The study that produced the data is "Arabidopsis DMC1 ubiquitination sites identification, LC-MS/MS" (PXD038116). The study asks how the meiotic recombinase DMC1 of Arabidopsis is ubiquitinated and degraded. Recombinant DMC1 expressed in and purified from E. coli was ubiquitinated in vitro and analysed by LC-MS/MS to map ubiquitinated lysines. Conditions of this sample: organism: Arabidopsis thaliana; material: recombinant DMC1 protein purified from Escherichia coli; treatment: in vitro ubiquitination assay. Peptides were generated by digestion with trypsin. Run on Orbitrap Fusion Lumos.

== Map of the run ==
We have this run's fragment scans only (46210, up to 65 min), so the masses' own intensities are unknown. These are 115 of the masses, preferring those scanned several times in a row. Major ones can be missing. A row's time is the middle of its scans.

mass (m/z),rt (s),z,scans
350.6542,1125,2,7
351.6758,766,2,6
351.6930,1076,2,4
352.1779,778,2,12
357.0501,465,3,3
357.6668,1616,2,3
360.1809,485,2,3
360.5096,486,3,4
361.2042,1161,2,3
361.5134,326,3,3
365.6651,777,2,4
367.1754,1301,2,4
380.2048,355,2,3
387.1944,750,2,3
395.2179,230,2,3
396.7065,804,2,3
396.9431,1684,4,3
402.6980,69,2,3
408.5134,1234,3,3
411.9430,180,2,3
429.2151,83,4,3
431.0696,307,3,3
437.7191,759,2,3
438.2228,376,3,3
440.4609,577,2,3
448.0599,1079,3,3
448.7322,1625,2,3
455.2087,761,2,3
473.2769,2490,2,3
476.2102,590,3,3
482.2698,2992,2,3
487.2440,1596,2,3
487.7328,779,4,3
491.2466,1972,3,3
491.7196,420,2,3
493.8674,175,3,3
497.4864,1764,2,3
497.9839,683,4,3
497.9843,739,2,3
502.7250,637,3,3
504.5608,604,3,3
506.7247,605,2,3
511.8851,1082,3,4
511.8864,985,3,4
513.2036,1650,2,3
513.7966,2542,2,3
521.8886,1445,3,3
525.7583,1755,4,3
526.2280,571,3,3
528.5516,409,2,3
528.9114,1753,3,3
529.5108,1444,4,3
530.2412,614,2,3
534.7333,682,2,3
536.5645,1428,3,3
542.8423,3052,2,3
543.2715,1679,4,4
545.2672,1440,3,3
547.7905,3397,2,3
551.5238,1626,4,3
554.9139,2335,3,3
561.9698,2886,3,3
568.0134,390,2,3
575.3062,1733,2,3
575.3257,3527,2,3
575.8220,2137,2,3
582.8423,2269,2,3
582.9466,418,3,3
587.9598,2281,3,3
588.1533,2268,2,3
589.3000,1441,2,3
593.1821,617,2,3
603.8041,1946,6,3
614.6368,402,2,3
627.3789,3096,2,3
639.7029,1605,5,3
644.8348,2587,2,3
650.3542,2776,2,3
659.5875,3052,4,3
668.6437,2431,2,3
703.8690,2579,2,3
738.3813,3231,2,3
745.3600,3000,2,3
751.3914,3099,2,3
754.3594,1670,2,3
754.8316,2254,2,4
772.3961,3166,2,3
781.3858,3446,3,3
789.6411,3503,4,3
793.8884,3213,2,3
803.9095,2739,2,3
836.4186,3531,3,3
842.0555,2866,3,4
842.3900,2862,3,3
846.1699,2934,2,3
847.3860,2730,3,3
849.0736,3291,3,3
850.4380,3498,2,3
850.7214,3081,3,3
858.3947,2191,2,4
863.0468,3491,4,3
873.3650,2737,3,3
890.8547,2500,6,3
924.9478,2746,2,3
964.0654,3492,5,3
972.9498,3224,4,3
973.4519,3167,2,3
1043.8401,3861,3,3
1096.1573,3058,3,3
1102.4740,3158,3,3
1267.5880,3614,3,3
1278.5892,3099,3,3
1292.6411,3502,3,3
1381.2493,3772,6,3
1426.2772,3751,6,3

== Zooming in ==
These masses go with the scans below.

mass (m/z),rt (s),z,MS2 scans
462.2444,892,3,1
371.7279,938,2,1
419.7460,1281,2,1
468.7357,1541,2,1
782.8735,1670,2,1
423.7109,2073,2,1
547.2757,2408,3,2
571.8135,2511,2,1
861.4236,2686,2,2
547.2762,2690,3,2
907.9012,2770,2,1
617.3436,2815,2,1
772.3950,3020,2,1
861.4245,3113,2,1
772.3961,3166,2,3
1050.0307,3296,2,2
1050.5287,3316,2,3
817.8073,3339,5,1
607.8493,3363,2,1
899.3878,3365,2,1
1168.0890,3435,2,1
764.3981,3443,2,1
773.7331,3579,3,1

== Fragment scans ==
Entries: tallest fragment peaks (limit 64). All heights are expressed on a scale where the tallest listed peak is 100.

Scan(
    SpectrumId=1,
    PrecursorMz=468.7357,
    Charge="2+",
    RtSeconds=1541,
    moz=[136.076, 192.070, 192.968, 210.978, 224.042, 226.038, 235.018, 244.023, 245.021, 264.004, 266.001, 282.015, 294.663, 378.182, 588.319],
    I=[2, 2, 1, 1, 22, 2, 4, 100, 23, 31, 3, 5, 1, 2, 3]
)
Peak annotations:
- 378.18: y3 +GC[+71.0371]K
- 588.32: y5 +PI
- 294.66: y5^2+
- 136.08: imm. Y
Match: QGYPIGC[+71.0371]K
Estimated probability: 90%

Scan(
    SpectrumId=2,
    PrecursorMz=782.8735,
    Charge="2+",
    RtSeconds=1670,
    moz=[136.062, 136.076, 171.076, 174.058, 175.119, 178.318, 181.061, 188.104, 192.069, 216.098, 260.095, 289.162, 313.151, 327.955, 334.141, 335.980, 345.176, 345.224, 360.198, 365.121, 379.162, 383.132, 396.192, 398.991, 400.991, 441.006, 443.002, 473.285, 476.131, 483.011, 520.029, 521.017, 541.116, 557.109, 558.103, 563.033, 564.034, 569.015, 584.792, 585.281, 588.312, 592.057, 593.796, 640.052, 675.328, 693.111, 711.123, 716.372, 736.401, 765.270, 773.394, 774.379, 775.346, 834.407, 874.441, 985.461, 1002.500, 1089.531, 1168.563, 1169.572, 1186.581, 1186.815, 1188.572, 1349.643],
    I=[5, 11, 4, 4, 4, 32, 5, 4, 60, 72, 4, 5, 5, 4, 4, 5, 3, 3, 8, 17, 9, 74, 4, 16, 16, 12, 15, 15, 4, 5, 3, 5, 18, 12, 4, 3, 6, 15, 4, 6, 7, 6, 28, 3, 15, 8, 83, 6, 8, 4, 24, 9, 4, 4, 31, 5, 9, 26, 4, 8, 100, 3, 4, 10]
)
Peak annotations:
- 175.12: y1 +R
- 289.16: y2 +N
- 360.20: y3 +A
- 473.29: y4 +L
- 588.31: y5 +D
- 716.37: y6 +Q
- 773.39: y7 +G
- 874.44: y8 +T
- 1002.50: y9 +Q
- 1089.53: y10 +S
- 1186.58: y11 +P
- 593.80: y11^2+
- 1349.64: y12 +Y
- 675.33: y12^2+
- 216.10: b2 +TN
- 379.16: b3 +Y
- 1168.56: y11-H2O
- 584.79: y11-H2O^2+
- 585.28: y11-NH3^2+
- 188.10: a2
- 313.15: int(PSQ)
- 136.08: imm. Y
Match: TNYPSQTGQDLANR
Estimated probability: 99%

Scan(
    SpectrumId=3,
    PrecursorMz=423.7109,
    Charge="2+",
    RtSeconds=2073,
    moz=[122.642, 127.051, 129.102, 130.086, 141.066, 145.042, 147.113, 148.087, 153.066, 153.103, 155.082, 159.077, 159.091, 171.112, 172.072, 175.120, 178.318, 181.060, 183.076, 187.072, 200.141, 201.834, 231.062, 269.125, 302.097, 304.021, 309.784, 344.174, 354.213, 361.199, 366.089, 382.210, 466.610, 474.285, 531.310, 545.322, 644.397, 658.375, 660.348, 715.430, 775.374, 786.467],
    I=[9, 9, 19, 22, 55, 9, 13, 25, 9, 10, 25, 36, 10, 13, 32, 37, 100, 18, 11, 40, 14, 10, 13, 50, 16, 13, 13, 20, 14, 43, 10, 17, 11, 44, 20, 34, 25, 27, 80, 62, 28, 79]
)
Peak annotations:
- 175.12: y1 +R
- 361.20: y2 +W
- 474.29: y3 +L
- 545.32: y4 +A
- 660.35: y5 +D
- 775.37: y6 +D
- 187.07: b2 +AD
- 302.10: b3 +D
- 344.17: y2-NH3
- 159.08: a2
- 159.09: imm. W
Match: ADDALWR
Estimated probability: 99%

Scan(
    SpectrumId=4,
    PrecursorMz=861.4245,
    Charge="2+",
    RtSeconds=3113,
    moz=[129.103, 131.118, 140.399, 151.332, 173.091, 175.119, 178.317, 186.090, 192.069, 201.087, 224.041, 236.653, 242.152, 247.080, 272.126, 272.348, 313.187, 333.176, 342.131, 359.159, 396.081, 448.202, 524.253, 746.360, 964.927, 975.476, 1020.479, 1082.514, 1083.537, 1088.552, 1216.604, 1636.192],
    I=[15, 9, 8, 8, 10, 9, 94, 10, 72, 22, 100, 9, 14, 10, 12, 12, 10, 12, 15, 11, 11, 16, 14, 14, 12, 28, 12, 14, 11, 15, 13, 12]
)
Peak annotations:
- 333.18: y3 +AKD
- 448.20: y4 +D
- 746.36: y8
- 975.48: y10 +TQ
- 1088.55: y11 +I
- 1216.60: y12 +Q
- 201.09: b2 +AE
- 272.13: b3 +A
- 359.16: b4 +S
- 173.09: a2
Match: AEASFQITQGGIADAKD
Estimated probability: 99%

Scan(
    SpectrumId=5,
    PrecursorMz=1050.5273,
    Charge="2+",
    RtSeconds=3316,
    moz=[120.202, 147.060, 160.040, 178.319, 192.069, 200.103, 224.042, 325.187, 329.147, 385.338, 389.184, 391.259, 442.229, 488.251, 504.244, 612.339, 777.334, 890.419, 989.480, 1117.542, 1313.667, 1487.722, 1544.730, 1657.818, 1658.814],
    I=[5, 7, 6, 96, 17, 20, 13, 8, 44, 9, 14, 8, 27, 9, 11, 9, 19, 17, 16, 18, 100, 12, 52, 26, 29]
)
Peak annotations:
- 504.24: y4
- 777.33: y7 +SGE
- 890.42: y8 +I
- 989.48: y9 +V
- 1117.54: y10 +Q
- 1313.67: y12 +PV
- 1487.72: y13 +C[+71.0371]
- 1544.73: y14 +G
- 1657.82: y15 +L
- 200.10: b2 +AQ
- 329.15: b3 +E
- 442.23: b4 +I
- 612.34: b6 +LG
- 325.19: int(PVQ)
- 1658.81: y15 13C
Match: AQEILGC[+71.0371]PVQVISGEEEAR as its M+1 isotope
Estimated probability: 99%

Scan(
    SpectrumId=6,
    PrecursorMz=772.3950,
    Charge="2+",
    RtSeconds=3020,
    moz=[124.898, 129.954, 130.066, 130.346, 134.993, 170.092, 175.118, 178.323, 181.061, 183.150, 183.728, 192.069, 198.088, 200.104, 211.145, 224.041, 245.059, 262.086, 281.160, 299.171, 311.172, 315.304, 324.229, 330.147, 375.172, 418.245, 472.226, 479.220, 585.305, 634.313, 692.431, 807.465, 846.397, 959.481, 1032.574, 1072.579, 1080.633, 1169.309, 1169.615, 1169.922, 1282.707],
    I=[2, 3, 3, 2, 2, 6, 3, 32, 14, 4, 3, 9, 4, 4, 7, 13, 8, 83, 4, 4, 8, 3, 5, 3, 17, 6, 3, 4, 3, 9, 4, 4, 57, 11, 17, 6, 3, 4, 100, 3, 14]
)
Peak annotations:
- 175.12: y1 +R
- 418.25: y4 +GSV
- 634.31: y6 +SE
- 846.40: y8 +PD
- 959.48: y9 +L
- 1072.58: y10 +L
- 1169.62: y11 +P
- 1282.71: y12 +L
- 262.09: b2 +NM[+15.9949]
- 375.17: b3 +L
- 472.23: b4 +P
- 585.31: b5 +L
- 198.09: b2-CH4SO
- 245.06: b2-NH3
- 311.17: b3-CH4SO
- 183.15: int(LP-CO)
- 211.15: int(LP)
- 324.23: int(LPL)
Match: NM[+15.9949]LPLLPDSEGSVR
Estimated probability: 99%

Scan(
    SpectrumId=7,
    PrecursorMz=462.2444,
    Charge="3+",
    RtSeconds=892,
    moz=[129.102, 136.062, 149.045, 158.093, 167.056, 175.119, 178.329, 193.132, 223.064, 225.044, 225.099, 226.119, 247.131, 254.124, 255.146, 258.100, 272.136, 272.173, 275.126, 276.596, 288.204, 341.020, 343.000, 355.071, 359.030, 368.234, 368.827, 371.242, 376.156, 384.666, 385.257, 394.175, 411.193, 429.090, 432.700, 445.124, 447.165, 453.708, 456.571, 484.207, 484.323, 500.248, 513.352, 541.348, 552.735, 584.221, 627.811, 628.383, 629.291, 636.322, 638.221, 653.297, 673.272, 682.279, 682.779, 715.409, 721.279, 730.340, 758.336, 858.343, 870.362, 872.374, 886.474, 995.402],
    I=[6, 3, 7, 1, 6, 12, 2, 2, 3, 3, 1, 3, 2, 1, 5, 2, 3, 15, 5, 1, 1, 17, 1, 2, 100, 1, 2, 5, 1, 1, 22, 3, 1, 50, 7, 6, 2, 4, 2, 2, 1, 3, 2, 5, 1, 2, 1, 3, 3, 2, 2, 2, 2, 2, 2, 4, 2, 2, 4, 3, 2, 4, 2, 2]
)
Peak annotations:
- 175.12: y1 +R
- 288.20: y2 +I
- 385.26: y3 +P
- 193.13: y3^2+
- 513.35: y4 +K
- 636.32: y10^2+
- 500.25: b4
- 629.29: b5 +E
- 758.34: b6 +E
- 872.37: b7 +N
- 158.09: y1-NH3
- 368.23: y3-NH3
- 627.81: y10-NH3^2+
- 730.34: a6
- 456.57: p-NH3^3+
Match: IDRDEENKPIR
Estimated probability: 99%

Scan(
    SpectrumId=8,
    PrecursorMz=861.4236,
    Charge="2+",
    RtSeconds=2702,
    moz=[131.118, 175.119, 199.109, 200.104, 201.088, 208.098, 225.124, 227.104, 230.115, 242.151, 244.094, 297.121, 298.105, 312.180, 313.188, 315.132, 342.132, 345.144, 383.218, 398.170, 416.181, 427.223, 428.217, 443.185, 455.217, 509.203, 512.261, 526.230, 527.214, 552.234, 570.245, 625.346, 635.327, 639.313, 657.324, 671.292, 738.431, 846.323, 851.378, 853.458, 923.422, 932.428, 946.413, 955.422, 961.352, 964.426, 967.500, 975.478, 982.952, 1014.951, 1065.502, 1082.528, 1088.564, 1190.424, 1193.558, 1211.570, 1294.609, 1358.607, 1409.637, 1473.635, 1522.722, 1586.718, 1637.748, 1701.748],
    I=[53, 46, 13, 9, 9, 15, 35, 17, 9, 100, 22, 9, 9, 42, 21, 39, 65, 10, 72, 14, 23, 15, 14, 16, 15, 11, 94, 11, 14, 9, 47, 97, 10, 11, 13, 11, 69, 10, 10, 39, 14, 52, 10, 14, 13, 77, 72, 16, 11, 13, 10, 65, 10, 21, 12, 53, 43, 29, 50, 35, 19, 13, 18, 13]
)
Same precursor as scan 4, but 7 min earlier. The peaks in common include scan 4's b2, y10 and y11.
Peak annotations:
- 975.48: y10
- 1088.56: y11 +I
- 201.09: b2 +AE
Match: AEASFQITQGGIADAKD
Estimated probability: 55%

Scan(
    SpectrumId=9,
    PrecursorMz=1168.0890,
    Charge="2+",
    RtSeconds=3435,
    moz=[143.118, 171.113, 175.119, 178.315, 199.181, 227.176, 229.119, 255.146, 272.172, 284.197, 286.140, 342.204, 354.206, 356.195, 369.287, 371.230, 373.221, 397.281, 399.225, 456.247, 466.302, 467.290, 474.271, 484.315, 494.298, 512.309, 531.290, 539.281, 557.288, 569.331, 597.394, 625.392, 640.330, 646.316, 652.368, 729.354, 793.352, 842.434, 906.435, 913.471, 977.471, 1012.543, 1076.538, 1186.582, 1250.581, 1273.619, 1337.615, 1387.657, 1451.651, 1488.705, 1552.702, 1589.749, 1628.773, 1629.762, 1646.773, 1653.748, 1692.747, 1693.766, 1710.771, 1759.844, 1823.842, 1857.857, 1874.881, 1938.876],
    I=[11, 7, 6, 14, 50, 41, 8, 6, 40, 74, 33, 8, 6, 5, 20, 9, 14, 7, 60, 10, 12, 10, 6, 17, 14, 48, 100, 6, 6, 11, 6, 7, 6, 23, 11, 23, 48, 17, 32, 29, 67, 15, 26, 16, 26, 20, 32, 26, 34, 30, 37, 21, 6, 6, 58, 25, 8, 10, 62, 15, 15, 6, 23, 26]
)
Peak annotations:
- 175.12: y1 +R
- 272.17: y2 +P
- 373.22: y3 +T
- 474.27: y4 +T
- 531.29: y5 +G
- 646.32: y6 +D
- 793.35: y7 +M[+15.9949]
- 906.44: y8 +I
- 977.47: y9 +A
- 1076.54: y10 +V
- 1250.58: y11 +C[+71.0371]
- 1337.62: y12 +S
- 1451.65: y13 +N
- 1552.70: y14 +T
- 1653.75: y15 +T
- 1710.77: y16 +G
- 1823.84: y17 +L
- 1938.88: y18 +D
- 227.18: b2 +II
- 284.20: b3 +G
- 397.28: b4 +I
- 512.31: b5 +D
- 625.39: b6 +L
- 255.15: y2-NH3
- 356.20: y3-NH3
- 729.35: y7-CH4SO
- 842.43: y8-CH4SO
- 913.47: y9-CH4SO
- 1012.54: y10-CH4SO
- 1186.58: y11-CH4SO
- 1273.62: y12-CH4SO
- 1387.66: y13-CH4SO
- 1488.71: y14-CH4SO
- 1589.75: y15-CH4SO
- 1646.77: y16-CH4SO
- 1692.75: y16-H2O
- 1693.77: y16-NH3
- 1874.88: y18-CH4SO
- 494.30: b5-H2O
- 199.18: a2
- 369.29: a4
- 484.32: a5
- 597.39: a6
- 143.12: int(IG-CO)
- 171.11: int(IG)
- 229.12: int(ID)
- 286.14: int(GID)
- 342.20: int(IDL)
- 399.23: int(IGID)
Match: IIGIDLGTTNSC[+71.0371]VAIM[+15.9949]DGTTPR
Estimated probability: 99%

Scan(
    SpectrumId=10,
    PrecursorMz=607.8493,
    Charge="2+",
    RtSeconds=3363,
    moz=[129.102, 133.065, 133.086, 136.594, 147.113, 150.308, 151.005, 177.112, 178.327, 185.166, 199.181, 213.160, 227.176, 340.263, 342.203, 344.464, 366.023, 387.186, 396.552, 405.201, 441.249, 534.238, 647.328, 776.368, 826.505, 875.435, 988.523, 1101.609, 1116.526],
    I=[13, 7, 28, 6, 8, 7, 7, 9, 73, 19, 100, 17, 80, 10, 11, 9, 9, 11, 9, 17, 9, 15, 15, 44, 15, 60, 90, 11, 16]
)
Peak annotations:
- 147.11: y1 +K
- 405.20: y3 +EE
- 534.24: y4 +E
- 647.33: y5 +L
- 776.37: y6 +E
- 875.44: y7 +V
- 988.52: y8 +L
- 1101.61: y9 +L
- 227.18: b2 +LL
- 340.26: b3 +L
- 129.10: y1-H2O
- 387.19: y3-H2O
- 199.18: a2
- 185.17: int(LV-CO)
- 213.16: int(LV)
- 342.20: int(LVE)
Match: LLLVELEEEK
Estimated probability: 99%

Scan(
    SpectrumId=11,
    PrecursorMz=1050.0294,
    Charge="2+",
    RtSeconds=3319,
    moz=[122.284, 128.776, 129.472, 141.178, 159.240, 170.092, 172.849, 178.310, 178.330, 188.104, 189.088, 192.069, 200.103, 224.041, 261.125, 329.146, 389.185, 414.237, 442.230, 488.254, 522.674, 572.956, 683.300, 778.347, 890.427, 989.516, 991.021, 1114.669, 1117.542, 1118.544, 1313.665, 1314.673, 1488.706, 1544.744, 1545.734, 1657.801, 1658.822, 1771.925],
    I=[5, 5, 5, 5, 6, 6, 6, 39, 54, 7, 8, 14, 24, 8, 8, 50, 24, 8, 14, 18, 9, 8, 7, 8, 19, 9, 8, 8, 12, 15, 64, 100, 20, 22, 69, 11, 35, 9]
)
Peak annotations:
- 890.43: y8
- 1117.54: y10 +QV
- 1313.67: y12 +PV
- 1544.74: y14 +GC[+71.0371]
- 1657.80: y15 +L
- 200.10: b2 +AQ
- 329.15: b3 +E
- 442.23: b4 +I
- 414.24: a4
- 1118.54: y10 13C
- 1314.67: y12 13C
Match: AQEILGC[+71.0371]PVQVISGEEEAR
Estimated probability: 90%

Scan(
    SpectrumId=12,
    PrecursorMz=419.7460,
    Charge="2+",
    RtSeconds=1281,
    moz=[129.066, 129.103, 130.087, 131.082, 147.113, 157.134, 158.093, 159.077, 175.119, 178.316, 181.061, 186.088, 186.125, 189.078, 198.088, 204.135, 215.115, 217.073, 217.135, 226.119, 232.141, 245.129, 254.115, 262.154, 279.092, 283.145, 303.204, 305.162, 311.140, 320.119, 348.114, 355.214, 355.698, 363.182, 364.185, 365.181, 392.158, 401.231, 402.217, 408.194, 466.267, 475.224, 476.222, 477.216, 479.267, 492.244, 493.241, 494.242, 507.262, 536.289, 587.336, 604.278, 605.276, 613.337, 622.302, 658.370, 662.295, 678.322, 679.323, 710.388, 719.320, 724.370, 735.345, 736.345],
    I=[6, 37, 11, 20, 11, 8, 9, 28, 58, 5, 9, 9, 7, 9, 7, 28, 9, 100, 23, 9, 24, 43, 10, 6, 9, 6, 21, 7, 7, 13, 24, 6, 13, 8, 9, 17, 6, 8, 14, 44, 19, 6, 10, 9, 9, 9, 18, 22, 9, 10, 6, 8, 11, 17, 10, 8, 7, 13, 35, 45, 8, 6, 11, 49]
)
Peak annotations:
- 147.11: y1 +K
- 204.14: y2 +G
- 303.20: y3 +V
- 466.27: y4 +Y
- 613.34: y5 +F
- 710.39: y6 +P
- 355.70: y6^2+
- 536.29: b4
- 129.10: y1-H2O
- 130.09: y1-NH3
- 186.13: y2-H2O
- 355.21: b3-H2O
Match: KPFYVGK
Estimated probability: 99%

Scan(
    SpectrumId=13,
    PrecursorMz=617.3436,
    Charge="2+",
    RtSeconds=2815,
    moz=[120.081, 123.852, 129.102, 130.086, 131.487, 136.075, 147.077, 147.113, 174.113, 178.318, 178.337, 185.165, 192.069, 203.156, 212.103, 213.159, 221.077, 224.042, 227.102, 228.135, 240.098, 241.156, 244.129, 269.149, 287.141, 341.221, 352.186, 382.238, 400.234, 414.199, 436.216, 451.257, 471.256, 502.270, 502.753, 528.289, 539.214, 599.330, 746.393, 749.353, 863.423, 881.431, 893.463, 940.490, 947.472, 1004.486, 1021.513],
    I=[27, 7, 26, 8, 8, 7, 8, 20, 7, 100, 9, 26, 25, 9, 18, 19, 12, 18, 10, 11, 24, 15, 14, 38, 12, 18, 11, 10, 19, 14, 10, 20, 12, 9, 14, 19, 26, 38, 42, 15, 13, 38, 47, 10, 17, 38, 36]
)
Peak annotations:
- 147.08: y1 +Q
- 244.13: y2 +P
- 400.23: y3 +R
- 528.29: y4 +Q
- 599.33: y5 +A
- 746.39: y6 +F
- 893.46: y7 +F
- 1021.51: y8 +Q
- 213.16: b2 +IV
- 341.22: b3 +Q
- 227.10: y2-NH3
- 1004.49: y8-NH3
- 502.75: y8-NH3^2+
- 471.26: b4-NH3
- 185.17: a2
- 228.14: int(VQ)
- 120.08: imm. F
Match: IVQFFAQRPQ
Estimated probability: 99%

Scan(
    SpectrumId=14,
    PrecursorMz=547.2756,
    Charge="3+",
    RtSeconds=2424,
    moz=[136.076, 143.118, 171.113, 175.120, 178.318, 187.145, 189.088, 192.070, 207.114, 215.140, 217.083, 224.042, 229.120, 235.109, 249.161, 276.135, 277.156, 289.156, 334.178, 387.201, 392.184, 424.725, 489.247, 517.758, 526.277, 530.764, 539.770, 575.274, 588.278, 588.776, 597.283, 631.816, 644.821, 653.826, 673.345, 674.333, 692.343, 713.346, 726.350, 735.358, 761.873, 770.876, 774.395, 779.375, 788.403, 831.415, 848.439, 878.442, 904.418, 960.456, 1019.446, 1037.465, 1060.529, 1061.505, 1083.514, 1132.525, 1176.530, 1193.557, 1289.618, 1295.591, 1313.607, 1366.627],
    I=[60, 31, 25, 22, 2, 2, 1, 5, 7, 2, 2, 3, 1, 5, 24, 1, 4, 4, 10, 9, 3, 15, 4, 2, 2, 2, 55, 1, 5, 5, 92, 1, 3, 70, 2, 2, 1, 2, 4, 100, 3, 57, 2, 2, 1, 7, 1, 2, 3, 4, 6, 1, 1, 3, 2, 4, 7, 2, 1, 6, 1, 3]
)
Peak annotations:
- 175.12: y1 +R
- 387.20: y3 +PD
- 848.44: y7
- 424.73: y7^2+
- 489.25: y8^2+ +E
- 539.77: y9^2+ +T
- 1193.56: y10 +D
- 597.28: y10^2+
- 653.83: y11^2+ +I
- 735.36: y12^2+ +Y
- 770.88: y13^2+ +A
- 171.11: b2 +VA
- 334.18: b3 +Y
- 526.28: y4-NH3
- 673.35: y5-NH3
- 774.40: y6-NH3
- 831.42: y7-NH3
- 960.46: y8-NH3
- 1060.53: y9-H2O
- 1061.51: y9-NH3
- 530.76: y9-H2O^2+
- 1176.53: y10-NH3
- 588.28: y10-H2O^2+
- 588.78: y10-NH3^2+
- 1289.62: y11-NH3
- 644.82: y11-H2O^2+
- 726.35: y12-H2O^2+
- 761.87: y13-H2O^2+
- 143.12: a2
- 189.09: int(DT-CO)
- 207.11: int(AY-CO)
- 217.08: int(DT)
- 229.12: int(ID)
- 235.11: int(AY)
- 249.16: int(YI-CO)
- 277.16: int(YI)
- 392.18: int(YID)
- 136.08: imm. Y
Match: VAYIDTEGTFRPDR
Estimated probability: 99%

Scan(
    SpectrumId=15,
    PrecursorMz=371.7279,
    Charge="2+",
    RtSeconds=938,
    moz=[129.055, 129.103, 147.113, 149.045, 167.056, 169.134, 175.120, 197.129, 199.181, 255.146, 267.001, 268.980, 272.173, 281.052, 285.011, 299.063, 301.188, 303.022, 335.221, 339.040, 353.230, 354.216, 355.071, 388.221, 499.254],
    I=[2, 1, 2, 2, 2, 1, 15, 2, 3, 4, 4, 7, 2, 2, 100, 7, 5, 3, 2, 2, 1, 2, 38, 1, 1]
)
Peak annotations:
- 147.11: y1 +K
- 301.19: y3 +PG
- 388.22: y4 +S
- 129.10: y1-H2O
- 499.25: y5-NH3
- 199.18: a2
Match: IIQSPGK
Estimated probability: 90%

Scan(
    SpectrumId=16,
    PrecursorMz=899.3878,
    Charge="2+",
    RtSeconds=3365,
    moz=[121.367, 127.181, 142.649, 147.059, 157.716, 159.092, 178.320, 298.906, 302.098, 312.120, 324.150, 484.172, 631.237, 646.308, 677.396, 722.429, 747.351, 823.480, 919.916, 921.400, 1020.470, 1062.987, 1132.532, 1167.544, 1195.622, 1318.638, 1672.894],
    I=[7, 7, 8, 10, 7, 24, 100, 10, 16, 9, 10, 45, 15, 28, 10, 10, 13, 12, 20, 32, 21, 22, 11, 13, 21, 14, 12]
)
Peak annotations:
- 646.31: y6
- 747.35: y7 +T
- 921.40: y8 +C[+71.0371]
- 1020.47: y9 +V
- 1167.54: y10 +F
- 312.12: b3 +[-17.0265]-QAE
- 484.17: b5 +GD
- 631.24: b6 +F
- 302.10: int(EGD)
Match: [-17.0265]-QAEGDFFVC[+71.0371]TPEEGSK
Estimated probability: 90%

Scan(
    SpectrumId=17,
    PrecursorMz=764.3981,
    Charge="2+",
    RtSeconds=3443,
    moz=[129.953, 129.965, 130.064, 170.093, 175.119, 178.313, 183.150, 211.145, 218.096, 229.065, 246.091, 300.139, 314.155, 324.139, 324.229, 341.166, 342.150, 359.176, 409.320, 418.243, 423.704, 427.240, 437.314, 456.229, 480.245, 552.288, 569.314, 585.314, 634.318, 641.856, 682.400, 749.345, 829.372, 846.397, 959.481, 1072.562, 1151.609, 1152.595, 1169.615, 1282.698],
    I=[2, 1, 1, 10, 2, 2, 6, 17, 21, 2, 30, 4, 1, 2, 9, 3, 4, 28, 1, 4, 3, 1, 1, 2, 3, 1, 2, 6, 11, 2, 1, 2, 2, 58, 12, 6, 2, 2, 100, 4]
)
Compared with scan 6, this peptide measures about 15.99 Da lighter. Shared peaks include that scan's y1, y4, y6, y8, y9, y10, y11 and y12. Moved by the same mass: that scan's b2 to 246.09, b3 to 359.18, b4 to 456.23, b5 to 569.31.
Peak annotations:
- 175.12: y1 +R
- 418.24: y4 +GSV
- 634.32: y6 +SE
- 749.35: y7 +D
- 846.40: y8 +P
- 423.70: y8^2+
- 959.48: y9 +L
- 480.25: y9^2+
- 1072.56: y10 +L
- 1169.62: y11 +P
- 585.31: y11^2+
- 1282.70: y12 +L
- 641.86: y12^2+
- 246.09: b2 +NM
- 359.18: b3 +L
- 456.23: b4 +P
- 569.31: b5 +L
- 682.40: b6 +L
- 829.37: y8-NH3
- 1151.61: y11-H2O
- 1152.60: y11-NH3
- 229.07: b2-NH3
- 341.17: b3-H2O
- 342.15: b3-NH3
- 552.29: b5-NH3
- 218.10: a2
- 183.15: int(LP-CO)
- 211.15: int(LP)
- 324.23: int(LPL)
- 437.31: int(LPLL)
Match: NMLPLLPDSEGSVR
Estimated probability: 99%

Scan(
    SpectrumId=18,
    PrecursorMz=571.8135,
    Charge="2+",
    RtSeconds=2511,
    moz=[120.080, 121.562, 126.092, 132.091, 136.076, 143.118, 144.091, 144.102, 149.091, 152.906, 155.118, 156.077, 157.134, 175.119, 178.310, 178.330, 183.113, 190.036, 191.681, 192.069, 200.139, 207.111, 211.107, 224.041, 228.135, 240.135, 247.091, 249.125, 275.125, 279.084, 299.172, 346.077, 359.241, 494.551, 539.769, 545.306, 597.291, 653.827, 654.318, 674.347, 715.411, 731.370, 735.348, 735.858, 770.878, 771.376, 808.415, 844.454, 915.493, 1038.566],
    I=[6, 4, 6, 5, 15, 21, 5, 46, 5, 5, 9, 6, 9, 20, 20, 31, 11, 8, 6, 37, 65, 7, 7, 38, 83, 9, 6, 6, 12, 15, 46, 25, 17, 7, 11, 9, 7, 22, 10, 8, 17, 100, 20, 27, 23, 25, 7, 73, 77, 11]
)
Peak annotations:
- 175.12: y1 +R
- 359.24: y3 +AI
- 545.31: y5 +AD
- 674.35: y6 +E
- 731.37: y7 +G
- 844.45: y8 +I
- 915.49: y9 +A
- 228.14: b2 +NL
- 299.17: b3 +A
- 211.11: b2-NH3
- 200.14: a2
Match: NLAIGEADAIR
Estimated probability: 99%

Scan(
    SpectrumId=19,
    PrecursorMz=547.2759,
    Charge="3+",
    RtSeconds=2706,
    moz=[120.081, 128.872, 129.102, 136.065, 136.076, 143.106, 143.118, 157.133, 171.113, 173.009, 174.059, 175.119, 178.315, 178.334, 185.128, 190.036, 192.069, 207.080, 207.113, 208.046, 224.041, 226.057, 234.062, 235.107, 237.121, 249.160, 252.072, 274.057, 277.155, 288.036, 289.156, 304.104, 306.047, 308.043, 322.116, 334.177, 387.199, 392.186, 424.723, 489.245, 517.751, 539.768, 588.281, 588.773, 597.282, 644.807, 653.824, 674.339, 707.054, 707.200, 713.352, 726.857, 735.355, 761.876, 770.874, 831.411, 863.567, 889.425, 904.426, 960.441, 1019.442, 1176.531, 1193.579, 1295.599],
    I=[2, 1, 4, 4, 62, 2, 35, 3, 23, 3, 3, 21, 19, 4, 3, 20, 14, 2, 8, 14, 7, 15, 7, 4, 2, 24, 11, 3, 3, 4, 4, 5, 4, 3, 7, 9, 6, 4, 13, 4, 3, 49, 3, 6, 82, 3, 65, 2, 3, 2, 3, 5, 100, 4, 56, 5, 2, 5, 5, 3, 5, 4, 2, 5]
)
Same precursor as scan 14, but 5 min later. Shared peaks include that scan's y3, y7^2+, y8^2+, y9^2+, y10^2+, y11^2+, y12^2+ and y13^2+.
Peak annotations:
- 175.12: y1 +R
- 387.20: y3 +PD
- 424.72: y7^2+
- 489.25: y8^2+ +E
- 539.77: y9^2+ +T
- 597.28: y10^2+ +D
- 653.82: y11^2+ +I
- 735.36: y12^2+ +Y
- 770.87: y13^2+ +A
- 171.11: b2 +VA
- 334.18: b3 +Y
- 831.41: y7-NH3
- 1176.53: y10-NH3
- 588.28: y10-H2O^2+
- 588.77: y10-NH3^2+
- 761.88: y13-H2O^2+
- 143.12: a2
- 207.11: int(AY-CO)
- 235.11: int(AY)
- 249.16: int(YI-CO)
- 277.16: int(YI)
- 120.08: imm. F
- 136.08: imm. Y
Match: VAYIDTEGTFRPDR
Estimated probability: 99%

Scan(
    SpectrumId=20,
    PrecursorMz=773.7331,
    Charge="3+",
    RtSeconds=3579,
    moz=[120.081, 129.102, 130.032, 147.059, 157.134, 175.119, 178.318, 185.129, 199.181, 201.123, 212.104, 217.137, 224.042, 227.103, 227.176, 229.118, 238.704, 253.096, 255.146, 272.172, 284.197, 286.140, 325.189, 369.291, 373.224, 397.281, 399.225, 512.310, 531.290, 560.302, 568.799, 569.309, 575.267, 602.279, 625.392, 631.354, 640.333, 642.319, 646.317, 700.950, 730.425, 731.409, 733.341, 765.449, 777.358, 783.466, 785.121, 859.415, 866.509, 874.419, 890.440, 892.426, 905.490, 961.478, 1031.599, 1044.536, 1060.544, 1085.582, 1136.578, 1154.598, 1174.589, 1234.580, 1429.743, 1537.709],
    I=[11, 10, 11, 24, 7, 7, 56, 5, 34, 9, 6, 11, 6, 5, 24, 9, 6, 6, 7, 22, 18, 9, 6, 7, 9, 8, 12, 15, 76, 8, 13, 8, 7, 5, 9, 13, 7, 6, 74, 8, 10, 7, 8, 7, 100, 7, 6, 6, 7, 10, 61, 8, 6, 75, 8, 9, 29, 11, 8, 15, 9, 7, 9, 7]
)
Compared with scan 9, this peptide measures about 15.99 Da lighter. Recurring here: scan 9's b4, b5, b6, y1, y2, y3, y5 and y6. Moved by the same mass: scan 9's y7 to 777.36, y8 to 890.44, y9 to 961.48, y10 to 1060.54, y11 to 1234.58.
Peak annotations:
- 175.12: y1 +R
- 272.17: y2 +P
- 373.22: y3 +T
- 531.29: y5 +GT
- 646.32: y6 +D
- 777.36: y7 +M
- 890.44: y8 +I
- 961.48: y9 +A
- 1060.54: y10 +V
- 1234.58: y11 +C[+71.0371]
- 227.18: b2 +II
- 284.20: b3 +G
- 397.28: b4 +I
- 512.31: b5 +D
- 625.39: b6 +L
- 783.47: b8 +GT
- 1085.58: b11 +TNS
- 1429.74: b14 +C[+71.0371]VA
- 255.15: y2-NH3
- 765.45: b8-H2O
- 866.51: b9-H2O
- 199.18: a2
- 157.13: int(AI-CO)
- 185.13: int(AI)
- 201.12: int(ID-CO)
- 229.12: int(ID)
- 286.14: int(GID)
- 399.23: int(IGID)
Match: IIGIDLGTTNSC[+71.0371]VAIMDGTTPR
Estimated probability: 99%

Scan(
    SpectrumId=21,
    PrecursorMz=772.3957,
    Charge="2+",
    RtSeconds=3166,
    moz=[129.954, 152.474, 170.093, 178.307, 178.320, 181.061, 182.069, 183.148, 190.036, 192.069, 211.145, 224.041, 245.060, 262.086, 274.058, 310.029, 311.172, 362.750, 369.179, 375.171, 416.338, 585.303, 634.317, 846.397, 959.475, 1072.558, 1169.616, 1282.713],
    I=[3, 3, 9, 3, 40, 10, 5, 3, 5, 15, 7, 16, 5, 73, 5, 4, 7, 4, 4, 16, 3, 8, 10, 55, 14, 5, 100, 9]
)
Same precursor as scan 6, but 2 min later. Recurring here: scan 6's b3, b5, y6, y8, y9, y10, y11 and y12.
Peak annotations:
- 634.32: y6
- 846.40: y8 +PD
- 959.48: y9 +L
- 1072.56: y10 +L
- 1169.62: y11 +P
- 1282.71: y12 +L
- 262.09: b2 +NM[+15.9949]
- 375.17: b3 +L
- 585.30: b5 +PL
- 245.06: b2-NH3
- 311.17: b3-CH4SO
- 183.15: int(LP-CO)
- 211.15: int(LP)
Match: NM[+15.9949]LPLLPDSEGSVR
Estimated probability: 90%

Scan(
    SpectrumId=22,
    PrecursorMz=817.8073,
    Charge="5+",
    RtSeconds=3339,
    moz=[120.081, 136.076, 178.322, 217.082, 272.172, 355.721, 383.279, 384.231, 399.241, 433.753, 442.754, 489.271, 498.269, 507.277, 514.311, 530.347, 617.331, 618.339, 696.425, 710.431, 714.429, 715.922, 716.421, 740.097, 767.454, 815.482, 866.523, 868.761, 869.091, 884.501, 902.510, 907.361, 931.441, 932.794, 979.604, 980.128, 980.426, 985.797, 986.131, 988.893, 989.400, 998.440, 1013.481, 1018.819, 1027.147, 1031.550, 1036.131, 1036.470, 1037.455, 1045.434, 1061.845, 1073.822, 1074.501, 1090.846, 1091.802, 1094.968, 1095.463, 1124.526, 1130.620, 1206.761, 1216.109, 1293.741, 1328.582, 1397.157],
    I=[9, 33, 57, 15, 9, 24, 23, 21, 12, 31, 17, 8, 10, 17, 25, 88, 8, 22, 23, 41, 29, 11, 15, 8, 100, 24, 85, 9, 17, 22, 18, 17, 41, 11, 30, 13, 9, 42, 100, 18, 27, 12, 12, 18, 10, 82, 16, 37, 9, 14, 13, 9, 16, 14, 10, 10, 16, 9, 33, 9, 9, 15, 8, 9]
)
Peak annotations:
- 272.17: y2 +PR
- 514.31: y4 +NK
- 710.43: y6 +PV
- 355.72: y6^2+
- 767.45: y7 +G
- 384.23: y7^2+
- 866.52: y8 +V
- 979.60: y9 +I
- 715.92: y13^2+
- 868.76: y22^3+
- 931.44: y24^3+ +GM
- 985.80: y25^3+ +Y
- 1018.82: y26^3+ +V
- 1061.85: y27^3+ +E
- 1090.85: y28^3+ +S
- 1124.53: y29^3+ +T
- 383.28: b3 +RII
- 530.35: b4 +F
- 714.43: b6 +PS
- 815.48: b7 +T
- 902.51: b8 +S
- 1031.55: b9 +E
- 1130.62: b10 +V
- 998.44: b25^3+
- 1036.13: b26^3+ +L
- 1073.82: b27^3+ +I
- 696.43: b6-H2O
- 399.24: b7-H2O^2+
- 884.50: b8-H2O
- 442.75: b8-H2O^2+
- 507.28: b9-H2O^2+
- 217.08: int(SE)
- 120.08: imm. F
- 136.08: imm. Y
- 716.42: y13^2+ 13C
- 869.09: y22^3+ 13C
- 986.13: y25^3+ 13C
- 1036.47: b26^3+ 13C
Match: RIIFPSTSEVYGMC[+71.0371]SDKYFDEDHSNLIVGPVNKPR
Estimated probability: 99%

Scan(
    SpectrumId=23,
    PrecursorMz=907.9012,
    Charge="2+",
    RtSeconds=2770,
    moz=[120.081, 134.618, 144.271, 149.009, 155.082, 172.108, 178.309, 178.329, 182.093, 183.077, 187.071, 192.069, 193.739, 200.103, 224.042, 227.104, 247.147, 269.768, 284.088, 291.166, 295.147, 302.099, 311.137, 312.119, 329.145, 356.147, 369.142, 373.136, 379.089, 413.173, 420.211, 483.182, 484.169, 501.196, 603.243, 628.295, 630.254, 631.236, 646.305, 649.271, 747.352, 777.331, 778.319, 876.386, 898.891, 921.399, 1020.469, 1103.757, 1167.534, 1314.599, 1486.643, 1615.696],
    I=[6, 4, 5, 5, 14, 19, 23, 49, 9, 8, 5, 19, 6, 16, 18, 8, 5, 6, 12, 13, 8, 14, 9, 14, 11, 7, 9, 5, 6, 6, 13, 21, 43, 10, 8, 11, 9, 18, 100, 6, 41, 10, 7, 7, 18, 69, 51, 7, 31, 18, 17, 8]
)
Compared with scan 16, the neutral mass is about 17.03 Da heavier. Recurring here: scan 16's y6, y7, y8, y9 and y10. Shifted by that mass: scan 16's b3 to 329.15, b5 to 501.20.
Peak annotations:
- 291.17: y3 +GSK
- 420.21: y4 +E
- 646.31: y6 +PE
- 747.35: y7 +T
- 921.40: y8 +C[+71.0371]
- 1020.47: y9 +V
- 1167.53: y10 +F
- 1314.60: y11 +F
- 1486.64: y13 +GD
- 1615.70: y14 +E
- 200.10: b2 +QA
- 329.15: b3 +E
- 501.20: b5 +GD
- 628.30: y6-H2O
- 182.09: b2-H2O
- 183.08: b2-NH3
- 311.14: b3-H2O
- 312.12: b3-NH3
- 369.14: b4-NH3
- 483.18: b5-H2O
- 484.17: b5-NH3
- 630.25: b6-H2O
- 631.24: b6-NH3
- 876.39: b8-H2O
- 172.11: a2
- 898.89: p-H2O^2+
- 187.07: int(EG)
- 227.10: int(PE)
- 247.15: int(FV)
- 284.09: int(EGD-H2O)
- 295.15: int(FF)
- 302.10: int(EGD)
- 356.15: int(PEE)
- 373.14: int(AEGD)
- 120.08: imm. F
Match: QAEGDFFVC[+71.0371]TPEEGSK
Estimated probability: 99%

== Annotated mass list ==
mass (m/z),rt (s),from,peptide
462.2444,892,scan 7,IDRDEENKPIR
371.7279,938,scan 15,IIQSPGK
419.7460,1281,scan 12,KPFYVGK
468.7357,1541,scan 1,QGYPIGC[+71.0371]K
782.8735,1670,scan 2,TNYPSQTGQDLANR
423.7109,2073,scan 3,ADDALWR
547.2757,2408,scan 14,VAYIDTEGTFRPDR
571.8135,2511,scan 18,NLAIGEADAIR
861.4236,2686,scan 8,AEASFQITQGGIADAKD (uncertain)
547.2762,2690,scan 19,VAYIDTEGTFRPDR
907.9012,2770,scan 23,QAEGDFFVC[+71.0371]TPEEGSK
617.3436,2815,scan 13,IVQFFAQRPQ
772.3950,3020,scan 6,NM[+15.9949]LPLLPDSEGSVR
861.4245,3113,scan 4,AEASFQITQGGIADAKD
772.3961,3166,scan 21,NM[+15.9949]LPLLPDSEGSVR
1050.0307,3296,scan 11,AQEILGC[+71.0371]PVQVISGEEEAR
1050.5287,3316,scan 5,AQEILGC[+71.0371]PVQVISGEEEAR as its M+1 isotope
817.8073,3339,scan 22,RIIFPSTSEVYGMC[+71.0371]SDKYFDEDHSNLIVGPVNKPR
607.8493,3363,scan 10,LLLVELEEEK
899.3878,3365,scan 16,[-17.0265]-QAEGDFFVC[+71.0371]TPEEGSK
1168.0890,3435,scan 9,IIGIDLGTTNSC[+71.0371]VAIM[+15.9949]DGTTPR
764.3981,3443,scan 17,NMLPLLPDSEGSVR
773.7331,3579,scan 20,IIGIDLGTTNSC[+71.0371]VAIMDGTTPR